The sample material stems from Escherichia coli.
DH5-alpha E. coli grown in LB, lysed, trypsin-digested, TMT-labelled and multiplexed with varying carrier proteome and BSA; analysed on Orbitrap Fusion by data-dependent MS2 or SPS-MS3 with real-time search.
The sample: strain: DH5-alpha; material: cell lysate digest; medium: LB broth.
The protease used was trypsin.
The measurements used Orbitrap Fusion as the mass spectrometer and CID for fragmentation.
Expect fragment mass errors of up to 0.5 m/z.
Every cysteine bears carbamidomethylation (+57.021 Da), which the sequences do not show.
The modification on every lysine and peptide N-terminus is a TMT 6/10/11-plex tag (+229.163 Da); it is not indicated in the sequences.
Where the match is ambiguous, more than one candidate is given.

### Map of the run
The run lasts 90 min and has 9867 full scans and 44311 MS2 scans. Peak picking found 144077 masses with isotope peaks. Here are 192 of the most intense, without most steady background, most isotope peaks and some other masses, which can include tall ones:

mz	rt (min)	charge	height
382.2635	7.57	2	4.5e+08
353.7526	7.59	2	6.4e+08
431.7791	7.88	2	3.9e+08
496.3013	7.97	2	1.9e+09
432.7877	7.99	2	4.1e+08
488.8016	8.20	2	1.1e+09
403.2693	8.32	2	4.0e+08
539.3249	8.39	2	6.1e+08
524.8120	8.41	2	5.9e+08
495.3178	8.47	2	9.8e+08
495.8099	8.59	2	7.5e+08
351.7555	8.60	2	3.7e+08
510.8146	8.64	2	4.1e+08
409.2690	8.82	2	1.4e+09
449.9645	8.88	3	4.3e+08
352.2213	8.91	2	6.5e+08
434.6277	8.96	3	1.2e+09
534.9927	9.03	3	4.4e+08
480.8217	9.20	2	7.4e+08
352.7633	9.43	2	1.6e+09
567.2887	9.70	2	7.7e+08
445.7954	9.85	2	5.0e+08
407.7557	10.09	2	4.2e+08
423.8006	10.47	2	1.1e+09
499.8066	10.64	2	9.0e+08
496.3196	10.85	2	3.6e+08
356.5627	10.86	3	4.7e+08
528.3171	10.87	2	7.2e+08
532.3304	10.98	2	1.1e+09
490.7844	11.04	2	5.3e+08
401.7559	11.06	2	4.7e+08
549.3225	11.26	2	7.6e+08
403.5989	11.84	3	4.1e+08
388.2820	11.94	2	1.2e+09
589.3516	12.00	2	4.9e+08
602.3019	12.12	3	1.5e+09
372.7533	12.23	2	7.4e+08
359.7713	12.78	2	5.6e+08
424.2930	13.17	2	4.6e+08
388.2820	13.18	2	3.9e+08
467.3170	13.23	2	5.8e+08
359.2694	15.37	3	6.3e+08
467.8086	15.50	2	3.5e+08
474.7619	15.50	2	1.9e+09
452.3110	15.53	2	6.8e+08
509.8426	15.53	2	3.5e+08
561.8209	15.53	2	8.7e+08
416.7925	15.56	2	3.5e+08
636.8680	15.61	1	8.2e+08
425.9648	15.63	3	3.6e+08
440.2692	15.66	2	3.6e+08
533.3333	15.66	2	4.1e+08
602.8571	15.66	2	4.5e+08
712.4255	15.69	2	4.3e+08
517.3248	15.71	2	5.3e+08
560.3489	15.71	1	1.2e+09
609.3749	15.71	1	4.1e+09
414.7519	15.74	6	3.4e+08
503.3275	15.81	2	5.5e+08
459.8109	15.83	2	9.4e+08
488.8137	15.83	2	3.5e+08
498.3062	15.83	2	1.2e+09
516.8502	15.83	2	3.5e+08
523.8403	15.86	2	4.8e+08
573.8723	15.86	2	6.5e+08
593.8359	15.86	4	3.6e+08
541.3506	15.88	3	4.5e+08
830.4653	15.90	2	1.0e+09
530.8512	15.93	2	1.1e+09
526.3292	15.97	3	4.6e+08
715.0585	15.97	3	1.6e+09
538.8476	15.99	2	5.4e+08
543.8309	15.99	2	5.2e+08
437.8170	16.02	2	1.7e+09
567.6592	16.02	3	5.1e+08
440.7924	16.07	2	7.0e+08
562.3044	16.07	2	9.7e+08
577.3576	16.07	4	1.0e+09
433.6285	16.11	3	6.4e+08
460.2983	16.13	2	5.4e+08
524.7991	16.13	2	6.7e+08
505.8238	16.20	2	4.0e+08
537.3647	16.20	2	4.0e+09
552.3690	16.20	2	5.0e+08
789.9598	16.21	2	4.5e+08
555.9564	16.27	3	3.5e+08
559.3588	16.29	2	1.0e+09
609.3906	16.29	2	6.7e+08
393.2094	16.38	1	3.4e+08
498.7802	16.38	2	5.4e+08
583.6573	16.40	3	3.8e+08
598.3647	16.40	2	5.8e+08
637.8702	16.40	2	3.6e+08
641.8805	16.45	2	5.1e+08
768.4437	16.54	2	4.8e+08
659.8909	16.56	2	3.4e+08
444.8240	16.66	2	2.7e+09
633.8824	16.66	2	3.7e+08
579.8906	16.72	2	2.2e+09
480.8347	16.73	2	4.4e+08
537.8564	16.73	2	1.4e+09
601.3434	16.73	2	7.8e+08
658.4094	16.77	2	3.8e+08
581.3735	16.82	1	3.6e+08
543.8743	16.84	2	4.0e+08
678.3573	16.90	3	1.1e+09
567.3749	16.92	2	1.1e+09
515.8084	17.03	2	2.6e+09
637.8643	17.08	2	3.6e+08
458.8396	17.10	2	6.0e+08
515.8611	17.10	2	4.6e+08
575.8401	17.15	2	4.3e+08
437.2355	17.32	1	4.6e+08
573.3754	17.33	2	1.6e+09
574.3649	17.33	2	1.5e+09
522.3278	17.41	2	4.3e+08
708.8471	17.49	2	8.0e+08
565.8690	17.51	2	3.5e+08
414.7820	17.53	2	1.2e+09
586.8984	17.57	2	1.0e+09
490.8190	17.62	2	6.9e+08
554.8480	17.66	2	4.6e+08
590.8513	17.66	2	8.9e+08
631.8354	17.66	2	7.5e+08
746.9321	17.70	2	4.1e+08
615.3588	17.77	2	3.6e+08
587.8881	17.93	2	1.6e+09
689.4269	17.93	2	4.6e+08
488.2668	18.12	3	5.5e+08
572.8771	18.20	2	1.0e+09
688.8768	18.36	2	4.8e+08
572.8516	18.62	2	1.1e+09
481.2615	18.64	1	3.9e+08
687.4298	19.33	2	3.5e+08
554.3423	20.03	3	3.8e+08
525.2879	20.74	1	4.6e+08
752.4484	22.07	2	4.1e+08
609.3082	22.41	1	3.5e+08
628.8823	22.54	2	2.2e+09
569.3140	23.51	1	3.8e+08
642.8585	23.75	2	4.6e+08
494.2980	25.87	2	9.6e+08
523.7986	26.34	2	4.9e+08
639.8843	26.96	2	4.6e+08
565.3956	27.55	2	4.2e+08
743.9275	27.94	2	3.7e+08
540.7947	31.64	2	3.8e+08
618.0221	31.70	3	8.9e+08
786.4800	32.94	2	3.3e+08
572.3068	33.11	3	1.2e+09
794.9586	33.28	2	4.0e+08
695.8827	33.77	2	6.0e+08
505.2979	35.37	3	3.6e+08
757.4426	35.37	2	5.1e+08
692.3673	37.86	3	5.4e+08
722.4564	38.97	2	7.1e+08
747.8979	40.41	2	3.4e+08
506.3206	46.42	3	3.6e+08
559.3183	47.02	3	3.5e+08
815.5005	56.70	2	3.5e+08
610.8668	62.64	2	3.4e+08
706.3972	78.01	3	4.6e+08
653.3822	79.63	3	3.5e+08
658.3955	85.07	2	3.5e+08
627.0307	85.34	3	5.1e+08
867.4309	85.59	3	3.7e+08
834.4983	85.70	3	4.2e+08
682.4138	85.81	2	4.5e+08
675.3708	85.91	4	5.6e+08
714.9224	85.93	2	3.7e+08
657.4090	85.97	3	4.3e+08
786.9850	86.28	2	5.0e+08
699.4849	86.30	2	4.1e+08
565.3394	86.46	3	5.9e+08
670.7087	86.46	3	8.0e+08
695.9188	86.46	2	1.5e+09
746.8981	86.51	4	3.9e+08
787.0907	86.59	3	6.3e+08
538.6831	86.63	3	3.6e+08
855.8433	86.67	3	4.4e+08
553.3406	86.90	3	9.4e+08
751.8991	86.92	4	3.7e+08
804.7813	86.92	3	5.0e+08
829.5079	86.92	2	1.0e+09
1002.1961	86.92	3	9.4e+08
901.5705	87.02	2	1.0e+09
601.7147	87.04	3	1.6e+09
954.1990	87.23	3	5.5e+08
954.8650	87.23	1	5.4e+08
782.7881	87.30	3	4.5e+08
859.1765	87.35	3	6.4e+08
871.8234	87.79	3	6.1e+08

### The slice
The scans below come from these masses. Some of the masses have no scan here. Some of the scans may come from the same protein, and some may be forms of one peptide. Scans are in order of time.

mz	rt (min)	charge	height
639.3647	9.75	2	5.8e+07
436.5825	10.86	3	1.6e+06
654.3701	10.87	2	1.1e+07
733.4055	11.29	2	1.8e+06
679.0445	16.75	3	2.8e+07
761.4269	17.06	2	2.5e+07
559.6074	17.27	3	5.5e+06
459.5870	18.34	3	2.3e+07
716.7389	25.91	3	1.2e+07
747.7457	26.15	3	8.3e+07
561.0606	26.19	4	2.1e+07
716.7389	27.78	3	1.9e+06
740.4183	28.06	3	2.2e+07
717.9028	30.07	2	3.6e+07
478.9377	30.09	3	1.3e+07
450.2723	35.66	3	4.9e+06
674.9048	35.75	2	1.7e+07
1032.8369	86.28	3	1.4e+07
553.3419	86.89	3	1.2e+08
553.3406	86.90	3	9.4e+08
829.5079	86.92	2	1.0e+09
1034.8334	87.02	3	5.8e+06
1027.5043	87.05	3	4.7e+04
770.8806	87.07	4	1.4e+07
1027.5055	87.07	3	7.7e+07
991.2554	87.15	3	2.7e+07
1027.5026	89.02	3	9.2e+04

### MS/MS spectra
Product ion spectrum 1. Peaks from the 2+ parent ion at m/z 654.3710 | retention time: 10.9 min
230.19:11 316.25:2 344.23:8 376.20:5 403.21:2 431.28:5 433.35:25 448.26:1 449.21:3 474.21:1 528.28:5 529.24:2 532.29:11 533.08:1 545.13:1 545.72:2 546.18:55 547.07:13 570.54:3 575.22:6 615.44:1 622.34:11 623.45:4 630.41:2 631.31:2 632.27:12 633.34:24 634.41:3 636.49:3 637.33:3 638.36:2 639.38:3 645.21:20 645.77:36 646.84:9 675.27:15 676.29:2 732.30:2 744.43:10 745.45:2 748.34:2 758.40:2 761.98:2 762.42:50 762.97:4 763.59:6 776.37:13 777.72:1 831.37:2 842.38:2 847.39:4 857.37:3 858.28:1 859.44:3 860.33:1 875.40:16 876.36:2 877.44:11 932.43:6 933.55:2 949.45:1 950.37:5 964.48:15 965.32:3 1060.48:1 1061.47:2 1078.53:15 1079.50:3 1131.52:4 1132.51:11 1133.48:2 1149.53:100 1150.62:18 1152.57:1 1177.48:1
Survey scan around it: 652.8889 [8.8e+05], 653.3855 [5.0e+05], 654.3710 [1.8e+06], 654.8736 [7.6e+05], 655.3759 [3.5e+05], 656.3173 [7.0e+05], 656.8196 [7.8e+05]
Fragment matches: y1 +K at 376.20, y2 +G at 433.35, y3 +V at 532.29, y4 +T at 633.34, y5 +E at 762.42, y6 +D at 877.44, y7 +S at 964.48, b1 +N at 344.23, b2 +S at 431.28, b3 +D at 546.18, b4 +E at 675.27, b5 +T at 776.37, b6 +V at 875.40, b7 +G at 932.43, y5-H2O at 744.43, y6-H2O at 859.44, b3-H2O at 528.28, b6-H2O at 857.37, a2 at 403.21, a6 at 847.39, precursor-H2O^2+ at 645.77, b3 isotope at 547.07, y4 isotope at 634.41, b4 isotope at 676.29, b6 isotope at 876.36, b7 isotope at 933.55, y7 isotope at 965.32
Candidate sequences:
- NSDETVGK (very high)
Protein: Chaperonin GroEL (groEL, P0A6F7)

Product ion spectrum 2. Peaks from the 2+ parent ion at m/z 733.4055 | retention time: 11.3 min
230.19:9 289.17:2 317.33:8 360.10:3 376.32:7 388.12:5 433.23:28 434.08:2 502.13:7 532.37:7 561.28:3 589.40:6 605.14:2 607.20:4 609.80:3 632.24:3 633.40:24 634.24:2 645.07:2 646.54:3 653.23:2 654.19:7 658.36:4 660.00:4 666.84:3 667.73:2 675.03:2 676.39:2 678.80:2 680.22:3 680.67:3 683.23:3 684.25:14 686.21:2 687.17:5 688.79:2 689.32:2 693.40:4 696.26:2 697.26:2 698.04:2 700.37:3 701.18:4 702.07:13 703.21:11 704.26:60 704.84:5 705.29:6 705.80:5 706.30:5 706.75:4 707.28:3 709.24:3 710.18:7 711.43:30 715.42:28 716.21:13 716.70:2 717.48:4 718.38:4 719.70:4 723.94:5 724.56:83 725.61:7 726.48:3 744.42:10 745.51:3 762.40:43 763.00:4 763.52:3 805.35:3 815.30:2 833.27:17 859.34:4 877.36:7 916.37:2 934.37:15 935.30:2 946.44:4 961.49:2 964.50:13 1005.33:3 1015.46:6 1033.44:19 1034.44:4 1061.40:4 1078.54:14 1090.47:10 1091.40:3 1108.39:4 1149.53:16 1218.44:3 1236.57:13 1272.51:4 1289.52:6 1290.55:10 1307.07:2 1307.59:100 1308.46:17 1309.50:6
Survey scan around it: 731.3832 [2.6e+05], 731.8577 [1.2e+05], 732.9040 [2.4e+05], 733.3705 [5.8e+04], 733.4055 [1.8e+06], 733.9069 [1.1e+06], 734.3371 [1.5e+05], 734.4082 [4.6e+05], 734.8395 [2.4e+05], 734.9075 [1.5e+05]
Against scan 1, this peptide measures about 158.07 Da heavier. Recurring here: scan 1's y1, y2, y3, y4, y5, y6 and y7. Moved by the same mass: scan 1's b1 to 502.13 (b3 here), b2 to 589.40 (b4 here), b3 to 704.26 (b5 here), b4 to 833.27 (b6 here), b5 to 934.37 (b7 here).
Fragment matches: y1 +K at 376.32, y2 +G at 433.23, y3 +V at 532.37, y4 +T at 633.40, y5 +E at 762.40, y6 +D at 877.36, y7 +S at 964.50, y8 +N at 1078.54, y9 +A at 1149.53, b1 +S at 317.33, b2 +A at 388.12, b3 +N at 502.13, b4 +S at 589.40, b5 +D at 704.26, b6 +E at 833.27, b7 +T at 934.37, b8 +V at 1033.44, b9 +G at 1090.47, y5-H2O at 744.42, y6-H2O at 859.34, y7-H2O at 946.44, b5-H2O at 686.21, b5-NH3 at 687.17, b6-H2O at 815.30, b7-H2O at 916.37, b8-H2O at 1015.46, a1 at 289.17, a2 at 360.10, a4 at 561.28, a6 at 805.35, precursor-H2O^2+ at 724.56, y2 isotope at 434.08, y4 isotope at 634.24, y5-H2O isotope at 745.51, b7 isotope at 935.30, b8 isotope at 1034.44, b9 isotope at 1091.40
Candidate sequences:
- SANSDETVGK (very high)
Protein: Chaperonin GroEL (groEL, P0A6F7)

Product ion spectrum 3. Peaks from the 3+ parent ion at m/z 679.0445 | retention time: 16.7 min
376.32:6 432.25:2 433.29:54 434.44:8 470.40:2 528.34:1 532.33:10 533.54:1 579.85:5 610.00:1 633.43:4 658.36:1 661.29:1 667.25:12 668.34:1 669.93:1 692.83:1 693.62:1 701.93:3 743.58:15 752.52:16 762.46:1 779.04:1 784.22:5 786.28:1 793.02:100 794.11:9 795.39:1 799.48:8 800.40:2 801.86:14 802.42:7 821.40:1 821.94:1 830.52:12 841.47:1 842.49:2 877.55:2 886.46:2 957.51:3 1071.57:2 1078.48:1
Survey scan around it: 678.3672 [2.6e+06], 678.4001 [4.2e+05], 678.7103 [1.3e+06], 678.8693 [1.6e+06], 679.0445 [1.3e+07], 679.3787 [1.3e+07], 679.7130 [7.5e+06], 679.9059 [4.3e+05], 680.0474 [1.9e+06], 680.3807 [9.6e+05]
Compared with scan 2, this peptide measures about 569.32 Da heavier. The peaks in common include scan 2's y1, y2, y3 and y4. Shifted by that mass: scan 2's b2 to 957.51 (b8 here), b3 to 1071.57 (b9 here).
Fragment matches: y1 +K at 376.32, y2 +G at 433.29, y3 +V at 532.33, y4 +T at 633.43, b6 at 799.48, b8 +SA at 957.51, b9 +N at 1071.57, b10^2+ +S at 579.85, b12^2+ +DE at 701.93, b13^2+ +T at 752.52, b14^2+ +V at 801.86, b15^2+ +G at 830.52, b8-H2O^2+ at 470.40, b13-H2O^2+ at 743.58, b14-H2O^2+ at 793.02, y2 isotope at 434.44, b6 isotope at 800.40
Candidate sequences:
- AQVGTISANSDETVGK (very high)
Protein: Chaperonin GroEL (groEL, P0A6F7)

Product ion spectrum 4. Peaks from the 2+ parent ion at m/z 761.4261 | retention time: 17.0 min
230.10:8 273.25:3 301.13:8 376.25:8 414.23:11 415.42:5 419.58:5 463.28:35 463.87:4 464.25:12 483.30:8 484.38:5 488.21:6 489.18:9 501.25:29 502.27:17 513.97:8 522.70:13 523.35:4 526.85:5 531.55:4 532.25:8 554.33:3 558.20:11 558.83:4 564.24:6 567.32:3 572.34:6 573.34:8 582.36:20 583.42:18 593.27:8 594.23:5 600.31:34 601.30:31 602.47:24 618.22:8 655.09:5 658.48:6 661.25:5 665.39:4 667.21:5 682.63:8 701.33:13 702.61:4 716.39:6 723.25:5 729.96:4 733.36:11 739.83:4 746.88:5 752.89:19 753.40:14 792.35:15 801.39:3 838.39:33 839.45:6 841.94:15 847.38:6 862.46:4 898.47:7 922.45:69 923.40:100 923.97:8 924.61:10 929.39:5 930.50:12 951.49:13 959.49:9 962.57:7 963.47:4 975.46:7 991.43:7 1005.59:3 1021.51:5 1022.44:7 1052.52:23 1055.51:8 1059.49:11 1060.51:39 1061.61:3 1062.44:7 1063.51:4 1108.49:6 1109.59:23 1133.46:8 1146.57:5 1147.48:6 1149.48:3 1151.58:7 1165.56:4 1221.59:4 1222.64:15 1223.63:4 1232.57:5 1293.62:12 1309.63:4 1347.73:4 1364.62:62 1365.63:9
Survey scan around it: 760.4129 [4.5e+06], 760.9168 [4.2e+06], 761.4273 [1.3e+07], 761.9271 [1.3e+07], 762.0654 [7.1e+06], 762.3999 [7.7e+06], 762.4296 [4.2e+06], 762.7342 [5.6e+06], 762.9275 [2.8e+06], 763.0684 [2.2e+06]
Fragment matches: y1 +K at 376.25, y2 +S at 463.28, y4 +SD at 665.39, y6 +PC at 922.45, y7 +V at 1021.51, y8 +S at 1108.49, y9 +L at 1221.59, b1 +A at 301.13, b2 +L at 414.23, b3 +S at 501.25, b4 +V at 600.31, b8 at 1059.49, b9 +S at 1146.57, b3-H2O at 483.30, b4-H2O at 582.36, a1 at 273.25, a4 at 572.34
Candidate sequences:
- ALSVPCSDSK (very high)
Protein: Chaperonin GroEL (groEL, P0A6F7)

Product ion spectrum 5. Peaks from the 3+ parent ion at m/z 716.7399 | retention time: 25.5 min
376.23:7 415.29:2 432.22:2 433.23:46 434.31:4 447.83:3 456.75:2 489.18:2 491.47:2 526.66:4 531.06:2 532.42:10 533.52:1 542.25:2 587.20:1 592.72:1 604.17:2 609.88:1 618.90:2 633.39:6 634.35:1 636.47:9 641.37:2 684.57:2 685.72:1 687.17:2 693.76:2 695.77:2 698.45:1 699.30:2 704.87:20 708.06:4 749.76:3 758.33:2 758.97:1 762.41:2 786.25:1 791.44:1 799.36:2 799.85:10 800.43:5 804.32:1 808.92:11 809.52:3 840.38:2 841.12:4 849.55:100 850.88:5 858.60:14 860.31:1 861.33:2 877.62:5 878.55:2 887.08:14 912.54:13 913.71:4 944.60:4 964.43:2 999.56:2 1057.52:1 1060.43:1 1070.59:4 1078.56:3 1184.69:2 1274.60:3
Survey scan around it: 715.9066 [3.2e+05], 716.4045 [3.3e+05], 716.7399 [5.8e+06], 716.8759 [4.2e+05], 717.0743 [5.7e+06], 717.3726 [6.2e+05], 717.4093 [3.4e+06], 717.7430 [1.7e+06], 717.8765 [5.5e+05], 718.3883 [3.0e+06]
Compared with scan 3, the neutral mass is about 113.09 Da heavier. Shared peaks include scan 3's y1, y2, y3 and y4. Shifted by that mass, divided by the ion's charge: scan 3's b6 to 912.54 (b7 here), b8 to 1070.59 (b9 here), b9 to 1184.69 (b10 here), b10^2+ to 636.47 (b11^2+ here), b12^2+ to 758.33 (b13^2+ here).
Fragment matches: y1 +K at 376.23, y2 +G at 433.23, y3 +V at 532.42, y4 +T at 633.39, y8 at 1078.56, b4 at 641.37, b7 +GTI at 912.54, b8 +S at 999.56, b9 +A at 1070.59, b10 +N at 1184.69, b11^2+ +S at 636.47, b13^2+ +DE at 758.33, b14^2+ +T at 808.92, b15^2+ +V at 858.60, b16^2+ +G at 887.08, b8-H2O^2+ at 491.47, b14-H2O^2+ at 799.85, b15-H2O^2+ at 849.55, y2 isotope at 434.31, y3 isotope at 533.52, y4 isotope at 634.35, b7 isotope at 913.71
Candidate sequences:
- IAQVGTISANSDETVGK (very high)
Protein: Chaperonin GroEL (groEL, P0A6F7)

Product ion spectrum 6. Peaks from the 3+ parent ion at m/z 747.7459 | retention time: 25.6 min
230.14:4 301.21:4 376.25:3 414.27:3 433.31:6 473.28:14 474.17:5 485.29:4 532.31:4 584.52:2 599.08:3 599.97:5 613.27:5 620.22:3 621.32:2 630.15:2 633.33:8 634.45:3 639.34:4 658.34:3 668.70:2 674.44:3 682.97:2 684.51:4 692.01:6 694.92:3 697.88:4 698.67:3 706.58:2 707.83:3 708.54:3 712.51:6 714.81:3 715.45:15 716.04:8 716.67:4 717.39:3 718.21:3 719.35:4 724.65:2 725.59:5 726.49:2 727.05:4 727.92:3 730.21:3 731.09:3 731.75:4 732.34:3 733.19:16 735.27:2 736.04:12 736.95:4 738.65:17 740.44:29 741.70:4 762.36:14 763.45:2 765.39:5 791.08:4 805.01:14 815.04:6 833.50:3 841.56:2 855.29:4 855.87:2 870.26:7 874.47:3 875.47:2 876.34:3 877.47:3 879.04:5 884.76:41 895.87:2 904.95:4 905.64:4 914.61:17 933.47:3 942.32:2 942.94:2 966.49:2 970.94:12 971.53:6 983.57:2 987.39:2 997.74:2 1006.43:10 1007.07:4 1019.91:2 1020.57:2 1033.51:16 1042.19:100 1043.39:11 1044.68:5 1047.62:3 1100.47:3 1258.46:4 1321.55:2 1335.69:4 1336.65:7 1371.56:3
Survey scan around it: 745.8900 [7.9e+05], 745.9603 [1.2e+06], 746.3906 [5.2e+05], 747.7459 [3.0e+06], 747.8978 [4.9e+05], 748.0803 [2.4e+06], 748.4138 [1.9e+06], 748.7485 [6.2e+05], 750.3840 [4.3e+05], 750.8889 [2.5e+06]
Relative to scan 5, this peptide measures about 93.02 Da heavier. The peaks in common include that scan's y1, y2, y3 and y4. Shifted by that mass, divided by the ion's charge: that scan's b13^2+ to 805.01 (b14^2+ here).
Fragment matches: y1 +K at 376.25, y2 +G at 433.31, y3 +V at 532.31, y4 +T at 633.33, y5 +E at 762.36, y8 +NSD[+21.9819] at 1100.47, y10 +SA at 1258.46, y11 +I at 1371.56, y13^2+ +GT at 765.39, y14^2+ +V at 815.04, y15^2+ +Q at 879.04, y16^2+ +A at 914.61, y17^2+ +I at 970.94, b1 +A at 301.21, b2 +I at 414.27, b3 +A at 485.29, b4 +Q at 613.27, b5 +V at 712.51, b8 +GTI at 983.57, b13^2+ at 740.44, b14^2+ +E at 805.01, y4 isotope at 634.45, y5 isotope at 763.45
Candidate sequences:
- AIAQVGTISANSDETVGK and a sodium ion in place of a proton (+21.982 Da), position not fixed by the fragments (high)
Protein: Chaperonin GroEL (groEL, P0A6F7)

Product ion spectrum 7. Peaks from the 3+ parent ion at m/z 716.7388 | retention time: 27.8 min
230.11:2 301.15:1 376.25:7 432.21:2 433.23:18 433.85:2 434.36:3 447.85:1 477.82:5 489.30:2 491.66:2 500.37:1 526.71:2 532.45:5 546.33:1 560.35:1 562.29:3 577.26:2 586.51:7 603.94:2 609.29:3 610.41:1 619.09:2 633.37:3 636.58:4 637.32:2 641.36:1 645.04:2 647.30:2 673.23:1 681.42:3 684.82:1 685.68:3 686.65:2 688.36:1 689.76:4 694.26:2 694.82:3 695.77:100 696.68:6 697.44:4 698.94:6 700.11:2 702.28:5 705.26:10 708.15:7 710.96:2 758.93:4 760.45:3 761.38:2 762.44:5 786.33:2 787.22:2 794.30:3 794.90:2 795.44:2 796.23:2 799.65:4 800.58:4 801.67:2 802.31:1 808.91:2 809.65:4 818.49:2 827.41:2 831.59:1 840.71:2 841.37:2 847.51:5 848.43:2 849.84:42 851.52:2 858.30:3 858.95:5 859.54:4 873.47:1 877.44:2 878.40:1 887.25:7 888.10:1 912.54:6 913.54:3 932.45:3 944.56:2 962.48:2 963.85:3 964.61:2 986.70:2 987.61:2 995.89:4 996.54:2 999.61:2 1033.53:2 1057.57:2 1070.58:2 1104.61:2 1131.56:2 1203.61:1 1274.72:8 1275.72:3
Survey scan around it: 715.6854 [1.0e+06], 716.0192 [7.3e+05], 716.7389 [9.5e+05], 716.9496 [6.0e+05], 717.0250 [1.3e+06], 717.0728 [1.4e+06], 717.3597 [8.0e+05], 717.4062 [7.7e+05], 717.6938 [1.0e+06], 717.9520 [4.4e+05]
The same precursor as scan 5, but 2 min later. Recurring here: that scan's b7, b9, b14^2+, y1, y2, y3 and y4.
Fragment matches: y1 +K at 376.25, y2 +G at 433.23, y3 +V at 532.45, y4 +T at 633.37, y5 +E at 762.44, b7 at 912.54, b9 +SA at 1070.58, b14^2+ at 808.91, b5-NH3 at 681.42, b15-H2O^2+ at 849.84, b7 isotope at 913.54
Candidate sequences:
- IAQVGTISANSDETVGK (high)
Protein: Chaperonin GroEL (groEL, P0A6F7)

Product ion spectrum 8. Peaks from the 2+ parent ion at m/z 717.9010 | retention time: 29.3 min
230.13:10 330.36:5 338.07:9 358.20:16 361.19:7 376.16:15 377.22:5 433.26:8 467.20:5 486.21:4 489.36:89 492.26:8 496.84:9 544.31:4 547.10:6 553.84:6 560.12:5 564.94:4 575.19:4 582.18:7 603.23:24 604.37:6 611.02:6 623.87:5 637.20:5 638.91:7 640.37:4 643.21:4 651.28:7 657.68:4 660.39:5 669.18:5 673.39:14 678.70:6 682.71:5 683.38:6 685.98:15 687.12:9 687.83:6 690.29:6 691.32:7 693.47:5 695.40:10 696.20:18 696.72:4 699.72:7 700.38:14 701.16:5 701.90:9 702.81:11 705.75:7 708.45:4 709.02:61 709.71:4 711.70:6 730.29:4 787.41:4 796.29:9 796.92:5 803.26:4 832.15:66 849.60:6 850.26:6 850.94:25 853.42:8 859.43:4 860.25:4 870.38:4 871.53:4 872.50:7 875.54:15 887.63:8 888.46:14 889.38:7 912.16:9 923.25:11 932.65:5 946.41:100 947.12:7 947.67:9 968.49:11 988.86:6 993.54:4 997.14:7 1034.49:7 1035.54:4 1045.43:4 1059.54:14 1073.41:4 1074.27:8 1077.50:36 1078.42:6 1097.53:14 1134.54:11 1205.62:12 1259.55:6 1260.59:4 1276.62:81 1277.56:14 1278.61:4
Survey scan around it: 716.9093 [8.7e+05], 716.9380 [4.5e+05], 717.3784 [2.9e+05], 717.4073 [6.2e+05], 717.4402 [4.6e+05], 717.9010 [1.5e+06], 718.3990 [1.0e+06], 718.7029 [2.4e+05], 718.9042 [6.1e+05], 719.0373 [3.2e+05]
Fragment matches: y1 +K at 376.16, y2 +L at 489.36, y5 +PMD at 832.15, y7 +MN at 1077.50, y8 +G at 1134.54, b2 +AG at 358.20, b4 +MN at 603.23, b5 +P at 700.38, b8 +MDL at 1059.54, b5-NH3 at 683.38, y6 or b7 at 946.41, precursor-H2O^2+ at 709.02, y1 isotope at 377.22, y7 isotope at 1078.42
Candidate sequences:
- AGMNPMDLK (very high)
Protein: Chaperonin GroEL (groEL, P0A6F7)

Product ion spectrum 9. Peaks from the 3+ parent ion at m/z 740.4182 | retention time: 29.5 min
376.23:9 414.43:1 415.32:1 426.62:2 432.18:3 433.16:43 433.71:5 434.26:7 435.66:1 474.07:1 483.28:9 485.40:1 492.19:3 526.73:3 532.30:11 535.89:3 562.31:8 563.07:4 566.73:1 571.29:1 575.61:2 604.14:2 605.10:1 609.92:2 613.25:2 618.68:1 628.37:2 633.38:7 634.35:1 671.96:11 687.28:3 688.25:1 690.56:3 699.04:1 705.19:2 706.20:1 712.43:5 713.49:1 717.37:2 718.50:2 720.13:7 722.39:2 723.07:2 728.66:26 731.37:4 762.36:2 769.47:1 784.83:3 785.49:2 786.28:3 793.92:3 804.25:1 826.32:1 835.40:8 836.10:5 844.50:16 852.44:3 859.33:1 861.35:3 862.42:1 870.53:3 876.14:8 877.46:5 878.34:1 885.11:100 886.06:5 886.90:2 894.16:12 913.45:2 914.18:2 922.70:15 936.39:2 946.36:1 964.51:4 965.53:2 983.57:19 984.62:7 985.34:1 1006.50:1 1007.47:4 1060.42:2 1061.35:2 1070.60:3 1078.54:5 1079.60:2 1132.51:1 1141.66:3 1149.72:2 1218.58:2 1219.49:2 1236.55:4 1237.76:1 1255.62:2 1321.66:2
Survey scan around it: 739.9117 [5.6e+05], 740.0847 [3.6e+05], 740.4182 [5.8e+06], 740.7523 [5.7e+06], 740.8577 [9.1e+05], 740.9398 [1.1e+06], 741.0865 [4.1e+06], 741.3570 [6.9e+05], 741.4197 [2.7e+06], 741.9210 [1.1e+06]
Compared with scan 6, this peptide measures about 21.98 Da lighter. The peaks in common include that scan's b4, b5, b8, y1, y2, y3, y4 and y5. Shifted by that mass, divided by the ion's charge: scan 6's b14^2+ to 793.92, y8 to 1078.54, y10 to 1236.55.
Fragment matches: y1 +K at 376.23, y2 +G at 433.16, y3 +V at 532.30, y4 +T at 633.38, y5 +E at 762.36, y6 +D at 877.46, y7 +S at 964.51, y8 +N at 1078.54, y10 +SA at 1236.55, b4 at 613.25, b5 +V at 712.43, b7 +GT at 870.53, b8 +I at 983.57, b9 +S at 1070.60, b9^2+ at 535.89, b10 +A at 1141.66, b12^2+ +NS at 671.96, b14^2+ +DE at 793.92, b15^2+ +T at 844.50, b16^2+ +V at 894.16, b17^2+ +G at 922.70, b7-H2O at 852.44, b10-H2O^2+ at 562.31, b14-H2O^2+ at 784.83, b15-H2O^2+ at 835.40, b16-H2O^2+ at 885.11, y4 isotope at 634.35, b5 isotope at 713.49, y6 isotope at 878.34, b8 isotope at 984.62, y8 isotope at 1079.60
Candidate sequences:
- AIAQVGTISANSDETVGK (very high)
Protein: Chaperonin GroEL (groEL, P0A6F7)

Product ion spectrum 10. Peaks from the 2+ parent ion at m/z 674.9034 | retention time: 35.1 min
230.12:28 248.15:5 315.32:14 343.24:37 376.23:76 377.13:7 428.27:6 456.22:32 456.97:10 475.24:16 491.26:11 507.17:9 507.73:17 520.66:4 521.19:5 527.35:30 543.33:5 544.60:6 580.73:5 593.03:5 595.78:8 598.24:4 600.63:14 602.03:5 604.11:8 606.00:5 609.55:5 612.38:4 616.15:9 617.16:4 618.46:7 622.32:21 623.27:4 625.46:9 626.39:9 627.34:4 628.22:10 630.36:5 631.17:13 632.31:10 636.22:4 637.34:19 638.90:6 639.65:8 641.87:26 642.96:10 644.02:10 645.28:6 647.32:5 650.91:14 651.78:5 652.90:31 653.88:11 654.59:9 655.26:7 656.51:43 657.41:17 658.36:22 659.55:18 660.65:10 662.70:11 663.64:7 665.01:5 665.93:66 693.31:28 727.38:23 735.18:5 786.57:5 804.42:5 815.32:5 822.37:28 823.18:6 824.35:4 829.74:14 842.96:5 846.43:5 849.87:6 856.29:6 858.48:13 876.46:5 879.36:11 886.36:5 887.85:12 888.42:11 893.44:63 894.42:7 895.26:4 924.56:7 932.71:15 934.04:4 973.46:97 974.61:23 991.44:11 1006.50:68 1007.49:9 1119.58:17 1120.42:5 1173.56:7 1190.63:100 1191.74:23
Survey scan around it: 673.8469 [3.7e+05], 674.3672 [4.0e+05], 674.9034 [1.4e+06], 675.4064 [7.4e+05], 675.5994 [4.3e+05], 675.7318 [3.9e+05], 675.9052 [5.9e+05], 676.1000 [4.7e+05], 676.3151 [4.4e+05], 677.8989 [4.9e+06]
Fragment matches: y1 +K at 376.23, y2 +D at 491.26, y3 +M at 622.32, y4 +A at 693.31, y5 +E at 822.37, y6 +A at 893.44, y7 +I at 1006.50, b1 +L at 343.24, b2 +I at 456.22, b3 +A at 527.35, b4 +E at 656.51, b5 +A at 727.38, b6 +M at 858.48, b7 +D at 973.46, y5-H2O at 804.42, y6-NH3 at 876.46, a1 at 315.32, a2 at 428.27, precursor-H2O^2+ at 665.93, y1 isotope at 377.13, y3 isotope at 623.27, b4 isotope at 657.41, y5 isotope at 823.18, y6 isotope at 894.42, b7 isotope at 974.61, y7 isotope at 1007.49
Candidate sequences:
- LIAEAMDK (very high)
Protein: Chaperonin GroEL (groEL, P0A6F7)

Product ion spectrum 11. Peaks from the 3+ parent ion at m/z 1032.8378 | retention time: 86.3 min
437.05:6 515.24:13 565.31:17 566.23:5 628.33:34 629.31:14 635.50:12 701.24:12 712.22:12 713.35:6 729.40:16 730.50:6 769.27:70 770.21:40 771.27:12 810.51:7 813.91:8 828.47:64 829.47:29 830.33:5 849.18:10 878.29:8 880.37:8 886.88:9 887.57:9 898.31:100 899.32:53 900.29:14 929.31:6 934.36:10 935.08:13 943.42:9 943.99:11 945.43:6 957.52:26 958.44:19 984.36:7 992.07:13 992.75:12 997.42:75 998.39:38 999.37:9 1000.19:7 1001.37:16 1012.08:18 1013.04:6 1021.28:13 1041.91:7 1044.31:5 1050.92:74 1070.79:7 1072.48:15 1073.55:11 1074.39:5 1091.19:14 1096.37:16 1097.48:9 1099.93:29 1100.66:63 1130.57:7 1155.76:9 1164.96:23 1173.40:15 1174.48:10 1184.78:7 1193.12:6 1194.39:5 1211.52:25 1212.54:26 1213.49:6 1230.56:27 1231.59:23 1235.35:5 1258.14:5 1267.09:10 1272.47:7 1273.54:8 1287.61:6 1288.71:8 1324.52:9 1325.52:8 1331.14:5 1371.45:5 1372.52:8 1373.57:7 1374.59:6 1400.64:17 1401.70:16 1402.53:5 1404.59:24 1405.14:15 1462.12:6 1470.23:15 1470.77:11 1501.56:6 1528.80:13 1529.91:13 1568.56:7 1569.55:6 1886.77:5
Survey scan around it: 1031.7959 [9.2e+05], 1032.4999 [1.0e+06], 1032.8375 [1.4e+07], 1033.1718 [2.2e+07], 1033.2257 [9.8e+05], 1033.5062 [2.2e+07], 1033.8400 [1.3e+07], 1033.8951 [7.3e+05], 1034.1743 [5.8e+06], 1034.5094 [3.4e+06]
Fragment matches: y3 +FDR at 437.05, y4 +Q at 565.31, y5 +M[+15.9949] at 712.22, y6 +G at 769.27, y7 +E at 898.31, y8 +V at 997.42, y9 +V at 1096.37, y10 +D at 1211.52, y11 +L at 1324.52, y13 +DE at 1568.56, y14^2+ +Q at 849.18, y17^2+ +TGL at 984.36, b3 +EGV at 515.24, b4 +I at 628.33, b5 +T at 729.40, b6 +V at 828.47, b7 +E at 957.52, b8 +D at 1072.48, b10 +GT at 1230.56, b11 +G at 1287.61, b12 +L at 1400.64, b13 +Q at 1528.80, b15^2+ +DE at 886.88, b16^2+ +L at 943.42, b17^2+ +D at 1001.37, b18^2+ +V at 1050.92, b19^2+ +V at 1099.93, b20^2+ +E at 1164.96, b21^2+ +G at 1193.12, b22^2+ +M[+15.9949] at 1267.09, b24^2+ +QF at 1404.59, y7-H2O at 880.37, y10-NH3 at 1194.39, b6-H2O at 810.51, b10-H2O at 1212.54, b17-H2O^2+ at 992.07, b19-H2O^2+ at 1091.19, b20-H2O^2+ at 1155.76, y16^2+ or b16-H2O^2+ at 934.36, y4 isotope at 566.23, b4 isotope at 629.31, y5 isotope at 713.35, b5 isotope at 730.50, y6 isotope at 770.21, b6 isotope at 829.47, y7 isotope at 899.32, b7 isotope at 958.44, y8 isotope at 998.39, b8 isotope at 1073.55, y9 isotope at 1097.48, b10-H2O isotope at 1213.49, b10 isotope at 1231.59, y11 isotope at 1325.52, b12 isotope at 1401.70, b13 isotope at 1529.91, y13 isotope at 1569.55
Candidate sequences:
- EGVITVEDGTGLQDELDVVEGM[+15.9949]QFDR (very high)
Protein: Chaperonin GroEL (groEL, P0A6F7)

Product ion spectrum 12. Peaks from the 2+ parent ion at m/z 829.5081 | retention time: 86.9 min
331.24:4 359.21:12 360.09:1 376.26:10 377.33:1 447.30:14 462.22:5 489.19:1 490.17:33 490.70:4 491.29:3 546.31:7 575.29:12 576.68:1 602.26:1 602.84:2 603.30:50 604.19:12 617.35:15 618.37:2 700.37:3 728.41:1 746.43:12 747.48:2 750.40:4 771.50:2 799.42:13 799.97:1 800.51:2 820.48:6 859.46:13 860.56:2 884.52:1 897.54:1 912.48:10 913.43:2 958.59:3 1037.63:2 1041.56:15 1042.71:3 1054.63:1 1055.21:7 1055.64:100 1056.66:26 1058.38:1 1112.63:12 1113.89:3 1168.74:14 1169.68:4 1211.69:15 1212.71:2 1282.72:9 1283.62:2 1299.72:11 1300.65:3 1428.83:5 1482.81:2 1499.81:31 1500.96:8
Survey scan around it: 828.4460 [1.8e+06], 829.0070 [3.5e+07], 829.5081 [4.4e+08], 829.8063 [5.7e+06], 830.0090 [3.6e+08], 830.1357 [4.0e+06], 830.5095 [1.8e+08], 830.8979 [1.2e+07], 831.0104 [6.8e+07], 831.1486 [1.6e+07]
Fragment matches: y1 +K at 376.26, y2 +A at 447.30, y3 +V at 546.31, y4 +A at 617.35, y5 +E at 746.43, y6 +L at 859.46, y7 +V at 958.59, y8 +P at 1055.64, y9 +L at 1168.74, y10 +M at 1299.72, b1 +E at 359.21, b2 +M at 490.17, b3 +L at 603.30, b4 +P at 700.37, b5 +V at 799.42, b6 +L at 912.48, b7 +E at 1041.56, b8 +A at 1112.63, b9 +V at 1211.69, b10 +A at 1282.72, y5-H2O at 728.41, y8-H2O at 1037.63, a1 at 331.24, a2 at 462.22, a3 at 575.29, a5 at 771.50, precursor-H2O^2+ at 820.48, b1 isotope at 360.09, y1 isotope at 377.33, b3 isotope at 604.19, y4 isotope at 618.37, y5 isotope at 747.48, y6 isotope at 860.56, b6 isotope at 913.43, b7 isotope at 1042.71, y8 isotope at 1056.66, y9 isotope at 1169.68, b9 isotope at 1212.71, b10 isotope at 1283.62, y10 isotope at 1300.65
Candidate sequences:
- EMLPVLEAVAK (very high)
Protein: Chaperonin GroEL (groEL, P0A6F7)

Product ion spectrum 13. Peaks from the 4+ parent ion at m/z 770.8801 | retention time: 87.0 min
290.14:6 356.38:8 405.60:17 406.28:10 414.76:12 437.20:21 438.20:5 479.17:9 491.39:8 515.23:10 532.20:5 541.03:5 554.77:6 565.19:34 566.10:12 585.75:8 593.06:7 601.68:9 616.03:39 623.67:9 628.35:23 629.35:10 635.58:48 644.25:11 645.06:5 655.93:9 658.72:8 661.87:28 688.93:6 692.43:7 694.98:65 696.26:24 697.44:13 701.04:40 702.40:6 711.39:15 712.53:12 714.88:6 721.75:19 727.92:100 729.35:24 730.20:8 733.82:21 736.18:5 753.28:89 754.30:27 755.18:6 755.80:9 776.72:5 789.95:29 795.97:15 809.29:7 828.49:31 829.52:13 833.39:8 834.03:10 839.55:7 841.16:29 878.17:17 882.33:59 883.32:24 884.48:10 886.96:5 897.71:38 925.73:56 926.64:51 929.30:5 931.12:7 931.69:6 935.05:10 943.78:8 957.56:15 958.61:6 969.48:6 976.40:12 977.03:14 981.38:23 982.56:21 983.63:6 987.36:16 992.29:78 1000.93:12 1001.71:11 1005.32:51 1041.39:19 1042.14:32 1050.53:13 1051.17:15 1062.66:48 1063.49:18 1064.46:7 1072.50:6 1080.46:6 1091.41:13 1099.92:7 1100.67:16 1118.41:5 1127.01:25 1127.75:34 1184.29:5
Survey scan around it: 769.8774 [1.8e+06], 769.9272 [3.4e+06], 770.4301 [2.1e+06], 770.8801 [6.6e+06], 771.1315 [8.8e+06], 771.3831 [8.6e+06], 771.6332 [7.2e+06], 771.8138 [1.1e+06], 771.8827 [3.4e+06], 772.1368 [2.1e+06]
Compared with scan 11, the neutral mass is about 16.00 Da lighter. The peaks in common include that scan's b6, b7, b8, b15^2+, b17^2+, b18^2+, y3 and y4. Shifted by that mass: that scan's y5 to 696.26, y6 to 753.28, y7 to 882.33, y8 to 981.38, y9 to 1080.46.
Fragment matches: y2 +DR at 290.14, y3 +F at 437.20, y4 +Q at 565.19, y5 +M at 696.26, y6 +G at 753.28, y7 +E at 882.33, y8 +V at 981.38, y9 +V at 1080.46, y13^2+ at 776.72, y14^2+ +Q at 841.16, y15^2+ +L at 897.71, y16^2+ +G at 925.73, y17^2+ +T at 976.40, y18^2+ +G at 1005.32, y19^2+ +D at 1062.66, y20^2+ +E at 1127.01, b3 +EGV at 515.23, b4 +I at 628.35, b5 +T at 729.35, b6 +V at 828.49, b7 +E at 957.56, b8 +D at 1072.50, b15^2+ at 886.96, b17^2+ +LD at 1000.93, b18^2+ +V at 1050.53, b5-H2O at 711.39, y3 isotope at 438.20, y4 isotope at 566.10, b4 isotope at 629.35, y5 isotope at 697.44, b5 isotope at 730.20, y6 isotope at 754.30, b6 isotope at 829.52, y7 isotope at 883.32, b7 isotope at 958.61
Candidate sequences:
- EGVITVEDGTGLQDELDVVEGMQFDR (very high)
Protein: Chaperonin GroEL (groEL, P0A6F7)

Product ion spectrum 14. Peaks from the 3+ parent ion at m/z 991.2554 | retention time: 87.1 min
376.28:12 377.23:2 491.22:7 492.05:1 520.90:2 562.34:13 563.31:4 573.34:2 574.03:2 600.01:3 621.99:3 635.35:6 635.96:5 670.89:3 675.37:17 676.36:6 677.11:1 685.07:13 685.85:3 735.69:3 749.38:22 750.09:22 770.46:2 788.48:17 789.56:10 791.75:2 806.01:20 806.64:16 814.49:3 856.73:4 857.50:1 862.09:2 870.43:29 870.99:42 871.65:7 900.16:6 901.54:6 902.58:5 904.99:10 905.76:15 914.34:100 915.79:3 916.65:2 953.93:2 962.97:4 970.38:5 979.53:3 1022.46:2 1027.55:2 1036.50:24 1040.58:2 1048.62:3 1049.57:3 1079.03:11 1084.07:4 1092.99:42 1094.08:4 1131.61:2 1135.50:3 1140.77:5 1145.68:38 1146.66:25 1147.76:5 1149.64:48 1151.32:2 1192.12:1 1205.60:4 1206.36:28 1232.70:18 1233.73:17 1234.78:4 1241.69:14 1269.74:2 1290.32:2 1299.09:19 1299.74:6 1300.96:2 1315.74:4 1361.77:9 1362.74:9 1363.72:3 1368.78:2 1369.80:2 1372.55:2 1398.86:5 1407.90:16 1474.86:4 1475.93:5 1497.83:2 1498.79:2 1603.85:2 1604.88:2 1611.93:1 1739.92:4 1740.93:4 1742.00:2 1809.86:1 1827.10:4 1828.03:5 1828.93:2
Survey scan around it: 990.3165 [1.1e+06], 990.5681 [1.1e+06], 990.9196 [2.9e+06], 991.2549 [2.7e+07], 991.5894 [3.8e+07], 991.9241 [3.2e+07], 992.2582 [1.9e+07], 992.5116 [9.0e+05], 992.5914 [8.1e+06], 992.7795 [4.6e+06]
Fragment matches: y1 +K at 376.28, y2 +D at 491.22, y3 +A at 562.34, y4 +L at 675.37, y5 +L at 788.48, y6 +I at 901.54, y7 +F at 1048.62, y8 +P at 1145.68, y8^2+ at 573.34, y9 +S at 1232.70, y10 +E at 1361.77, y11 +L at 1474.86, y12 +E at 1603.85, b3 +INK at 814.49, b5 +PE at 1040.58, b5^2+ at 520.90, b7^2+ +TG at 600.01, b8 +A at 1269.74, b8^2+ at 635.35, b9 +V at 1368.78, b9^2+ at 685.07, b10 +E at 1497.83, b10^2+ at 749.38, b11^2+ +L at 806.01, b12 +E at 1739.92, b12^2+ at 870.99, b13 +S at 1827.10, b13^2+ at 914.34, b15^2+ +PF at 1036.50, b16^2+ +I at 1092.99, b17^2+ +L at 1149.64, b18^2+ +L at 1205.60, b20^2+ +AD at 1299.09, b13-H2O^2+ at 904.99, a8 or b19^2+ at 1241.69, y1 isotope at 377.23, y2 isotope at 492.05, y3 isotope at 563.31, y4 isotope at 676.36, y5 isotope at 789.56, y8 isotope at 1146.66, y10 isotope at 1362.74, b9 isotope at 1369.80, b10 isotope at 1498.79, y12 isotope at 1604.88, b12 isotope at 1740.93, b13 isotope at 1828.03
Candidate sequences:
- INKPETGAVELESPFILLADK (very high)
Protein: Chaperonin GroEL (groEL, P0A6F7)

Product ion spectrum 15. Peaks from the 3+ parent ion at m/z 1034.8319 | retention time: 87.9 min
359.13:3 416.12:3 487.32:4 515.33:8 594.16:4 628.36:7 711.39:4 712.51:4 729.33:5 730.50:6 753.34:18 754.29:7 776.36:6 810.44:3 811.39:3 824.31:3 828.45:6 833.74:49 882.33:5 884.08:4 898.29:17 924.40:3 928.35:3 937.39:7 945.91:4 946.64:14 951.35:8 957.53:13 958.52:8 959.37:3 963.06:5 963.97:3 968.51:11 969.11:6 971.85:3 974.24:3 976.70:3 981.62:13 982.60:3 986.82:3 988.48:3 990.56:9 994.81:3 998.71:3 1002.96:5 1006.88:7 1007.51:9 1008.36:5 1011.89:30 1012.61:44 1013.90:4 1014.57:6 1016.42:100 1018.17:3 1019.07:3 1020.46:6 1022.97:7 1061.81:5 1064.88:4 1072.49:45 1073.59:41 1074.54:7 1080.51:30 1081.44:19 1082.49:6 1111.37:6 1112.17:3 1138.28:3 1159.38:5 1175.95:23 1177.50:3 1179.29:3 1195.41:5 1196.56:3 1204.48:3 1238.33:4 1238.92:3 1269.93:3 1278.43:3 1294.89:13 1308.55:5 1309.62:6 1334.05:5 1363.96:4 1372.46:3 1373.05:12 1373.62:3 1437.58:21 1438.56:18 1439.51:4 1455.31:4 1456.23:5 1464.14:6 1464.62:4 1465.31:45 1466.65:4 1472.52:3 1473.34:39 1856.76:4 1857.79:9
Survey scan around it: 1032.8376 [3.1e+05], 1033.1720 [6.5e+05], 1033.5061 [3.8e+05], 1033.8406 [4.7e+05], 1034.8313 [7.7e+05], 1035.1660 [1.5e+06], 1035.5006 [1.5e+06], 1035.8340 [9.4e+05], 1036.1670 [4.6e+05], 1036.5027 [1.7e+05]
Fragment matches: -
Candidate sequences: no peptide assigned

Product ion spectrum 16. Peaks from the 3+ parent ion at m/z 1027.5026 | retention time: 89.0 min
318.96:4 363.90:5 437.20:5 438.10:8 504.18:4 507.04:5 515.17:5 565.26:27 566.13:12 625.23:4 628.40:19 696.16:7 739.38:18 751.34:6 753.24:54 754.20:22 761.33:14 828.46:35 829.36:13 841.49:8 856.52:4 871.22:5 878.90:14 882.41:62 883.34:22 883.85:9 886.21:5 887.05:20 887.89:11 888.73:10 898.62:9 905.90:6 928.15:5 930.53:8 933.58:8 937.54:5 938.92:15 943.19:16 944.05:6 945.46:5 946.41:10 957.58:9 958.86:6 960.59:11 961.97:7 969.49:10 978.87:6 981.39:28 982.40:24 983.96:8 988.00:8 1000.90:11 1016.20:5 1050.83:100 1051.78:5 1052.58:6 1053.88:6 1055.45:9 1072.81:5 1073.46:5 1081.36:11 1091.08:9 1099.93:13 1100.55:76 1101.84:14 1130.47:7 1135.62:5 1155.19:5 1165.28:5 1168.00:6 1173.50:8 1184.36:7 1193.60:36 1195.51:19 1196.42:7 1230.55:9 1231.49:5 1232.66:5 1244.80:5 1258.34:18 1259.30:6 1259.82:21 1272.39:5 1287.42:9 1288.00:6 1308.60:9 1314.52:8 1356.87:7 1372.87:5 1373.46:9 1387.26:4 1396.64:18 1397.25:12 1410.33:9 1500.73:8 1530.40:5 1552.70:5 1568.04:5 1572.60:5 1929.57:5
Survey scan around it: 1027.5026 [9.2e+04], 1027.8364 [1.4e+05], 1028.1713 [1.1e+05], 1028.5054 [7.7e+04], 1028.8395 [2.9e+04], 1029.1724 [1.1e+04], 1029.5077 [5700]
Same neutral mass as scan 13, at another charge, but 2 min later. Recurring here: scan 13's b17^2+, b18^2+, y3, y4, y5, y6, y7 and y8.
Fragment matches: y3 +FDR at 437.20, y4 +Q at 565.26, y5 +M at 696.16, y6 +G at 753.24, y7 +E at 882.41, y8 +V at 981.39, y10 +DV at 1195.51, y11 +L at 1308.60, y13 +DE at 1552.70, b3 +EGV at 515.17, b4 +I at 628.40, b6 +TV at 828.46, b7 +E at 957.58, b10 +DGT at 1230.55, b15^2+ at 887.05, b17^2+ +LD at 1000.90, b18^2+ +V at 1050.83, b19^2+ +V at 1100.55, b24^2+ at 1396.64, b19-H2O^2+ at 1091.08, b24-H2O^2+ at 1387.26, y4 isotope at 566.13, y6 isotope at 754.20, b6 isotope at 829.36, y7 isotope at 883.34, y10 isotope at 1196.42, b10 isotope at 1231.49
Candidate sequences:
- EGVITVEDGTGLQDELDVVEGMQFDR (very high)
Protein: Chaperonin GroEL (groEL, P0A6F7)

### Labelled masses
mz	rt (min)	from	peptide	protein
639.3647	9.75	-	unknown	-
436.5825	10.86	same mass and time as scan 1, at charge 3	NSDETVGK	groEL
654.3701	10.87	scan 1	NSDETVGK	groEL
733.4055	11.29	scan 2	SANSDETVGK	groEL
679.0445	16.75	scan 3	AQVGTISANSDETVGK	groEL
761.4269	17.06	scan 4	ALSVPCSDSK	groEL
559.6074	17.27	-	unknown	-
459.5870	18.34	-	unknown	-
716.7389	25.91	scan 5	IAQVGTISANSDETVGK	groEL
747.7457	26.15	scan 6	AIAQVGTISANSDETVGK and a sodium ion in place of a proton (+21.982 Da), position not fixed by the fragments	groEL
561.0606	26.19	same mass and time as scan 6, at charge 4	AIAQVGTISANSDETVGK and a sodium ion in place of a proton (+21.982 Da), position not fixed by the fragments	groEL
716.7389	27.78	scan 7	IAQVGTISANSDETVGK	groEL
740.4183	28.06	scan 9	AIAQVGTISANSDETVGK	groEL
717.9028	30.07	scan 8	AGMNPMDLK	groEL
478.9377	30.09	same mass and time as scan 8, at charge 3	AGMNPMDLK	groEL
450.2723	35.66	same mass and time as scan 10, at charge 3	LIAEAMDK	groEL
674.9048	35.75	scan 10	LIAEAMDK	groEL
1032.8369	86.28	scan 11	EGVITVEDGTGLQDELDVVEGM[+15.9949]QFDR	groEL
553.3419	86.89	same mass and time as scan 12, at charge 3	EMLPVLEAVAK	groEL
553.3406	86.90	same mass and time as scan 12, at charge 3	EMLPVLEAVAK	groEL
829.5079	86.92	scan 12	EMLPVLEAVAK	groEL
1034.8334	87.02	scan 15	unknown	-
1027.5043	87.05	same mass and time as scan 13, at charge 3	EGVITVEDGTGLQDELDVVEGMQFDR	groEL
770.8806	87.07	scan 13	EGVITVEDGTGLQDELDVVEGMQFDR	groEL
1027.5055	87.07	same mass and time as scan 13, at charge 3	EGVITVEDGTGLQDELDVVEGMQFDR	groEL
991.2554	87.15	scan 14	INKPETGAVELESPFILLADK	groEL
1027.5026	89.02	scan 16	EGVITVEDGTGLQDELDVVEGMQFDR	groEL

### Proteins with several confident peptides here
- Scans 1, 2, 3, 4, 5, 6, 7, 8, 9, 10, 11, 12, 13, 14 and 16: 11 peptides of Chaperonin GroEL (groEL, P0A6F7). These scans cover residues 109-117, 133-168, 172-197, 205-225 and 232-242 of its 548 residues.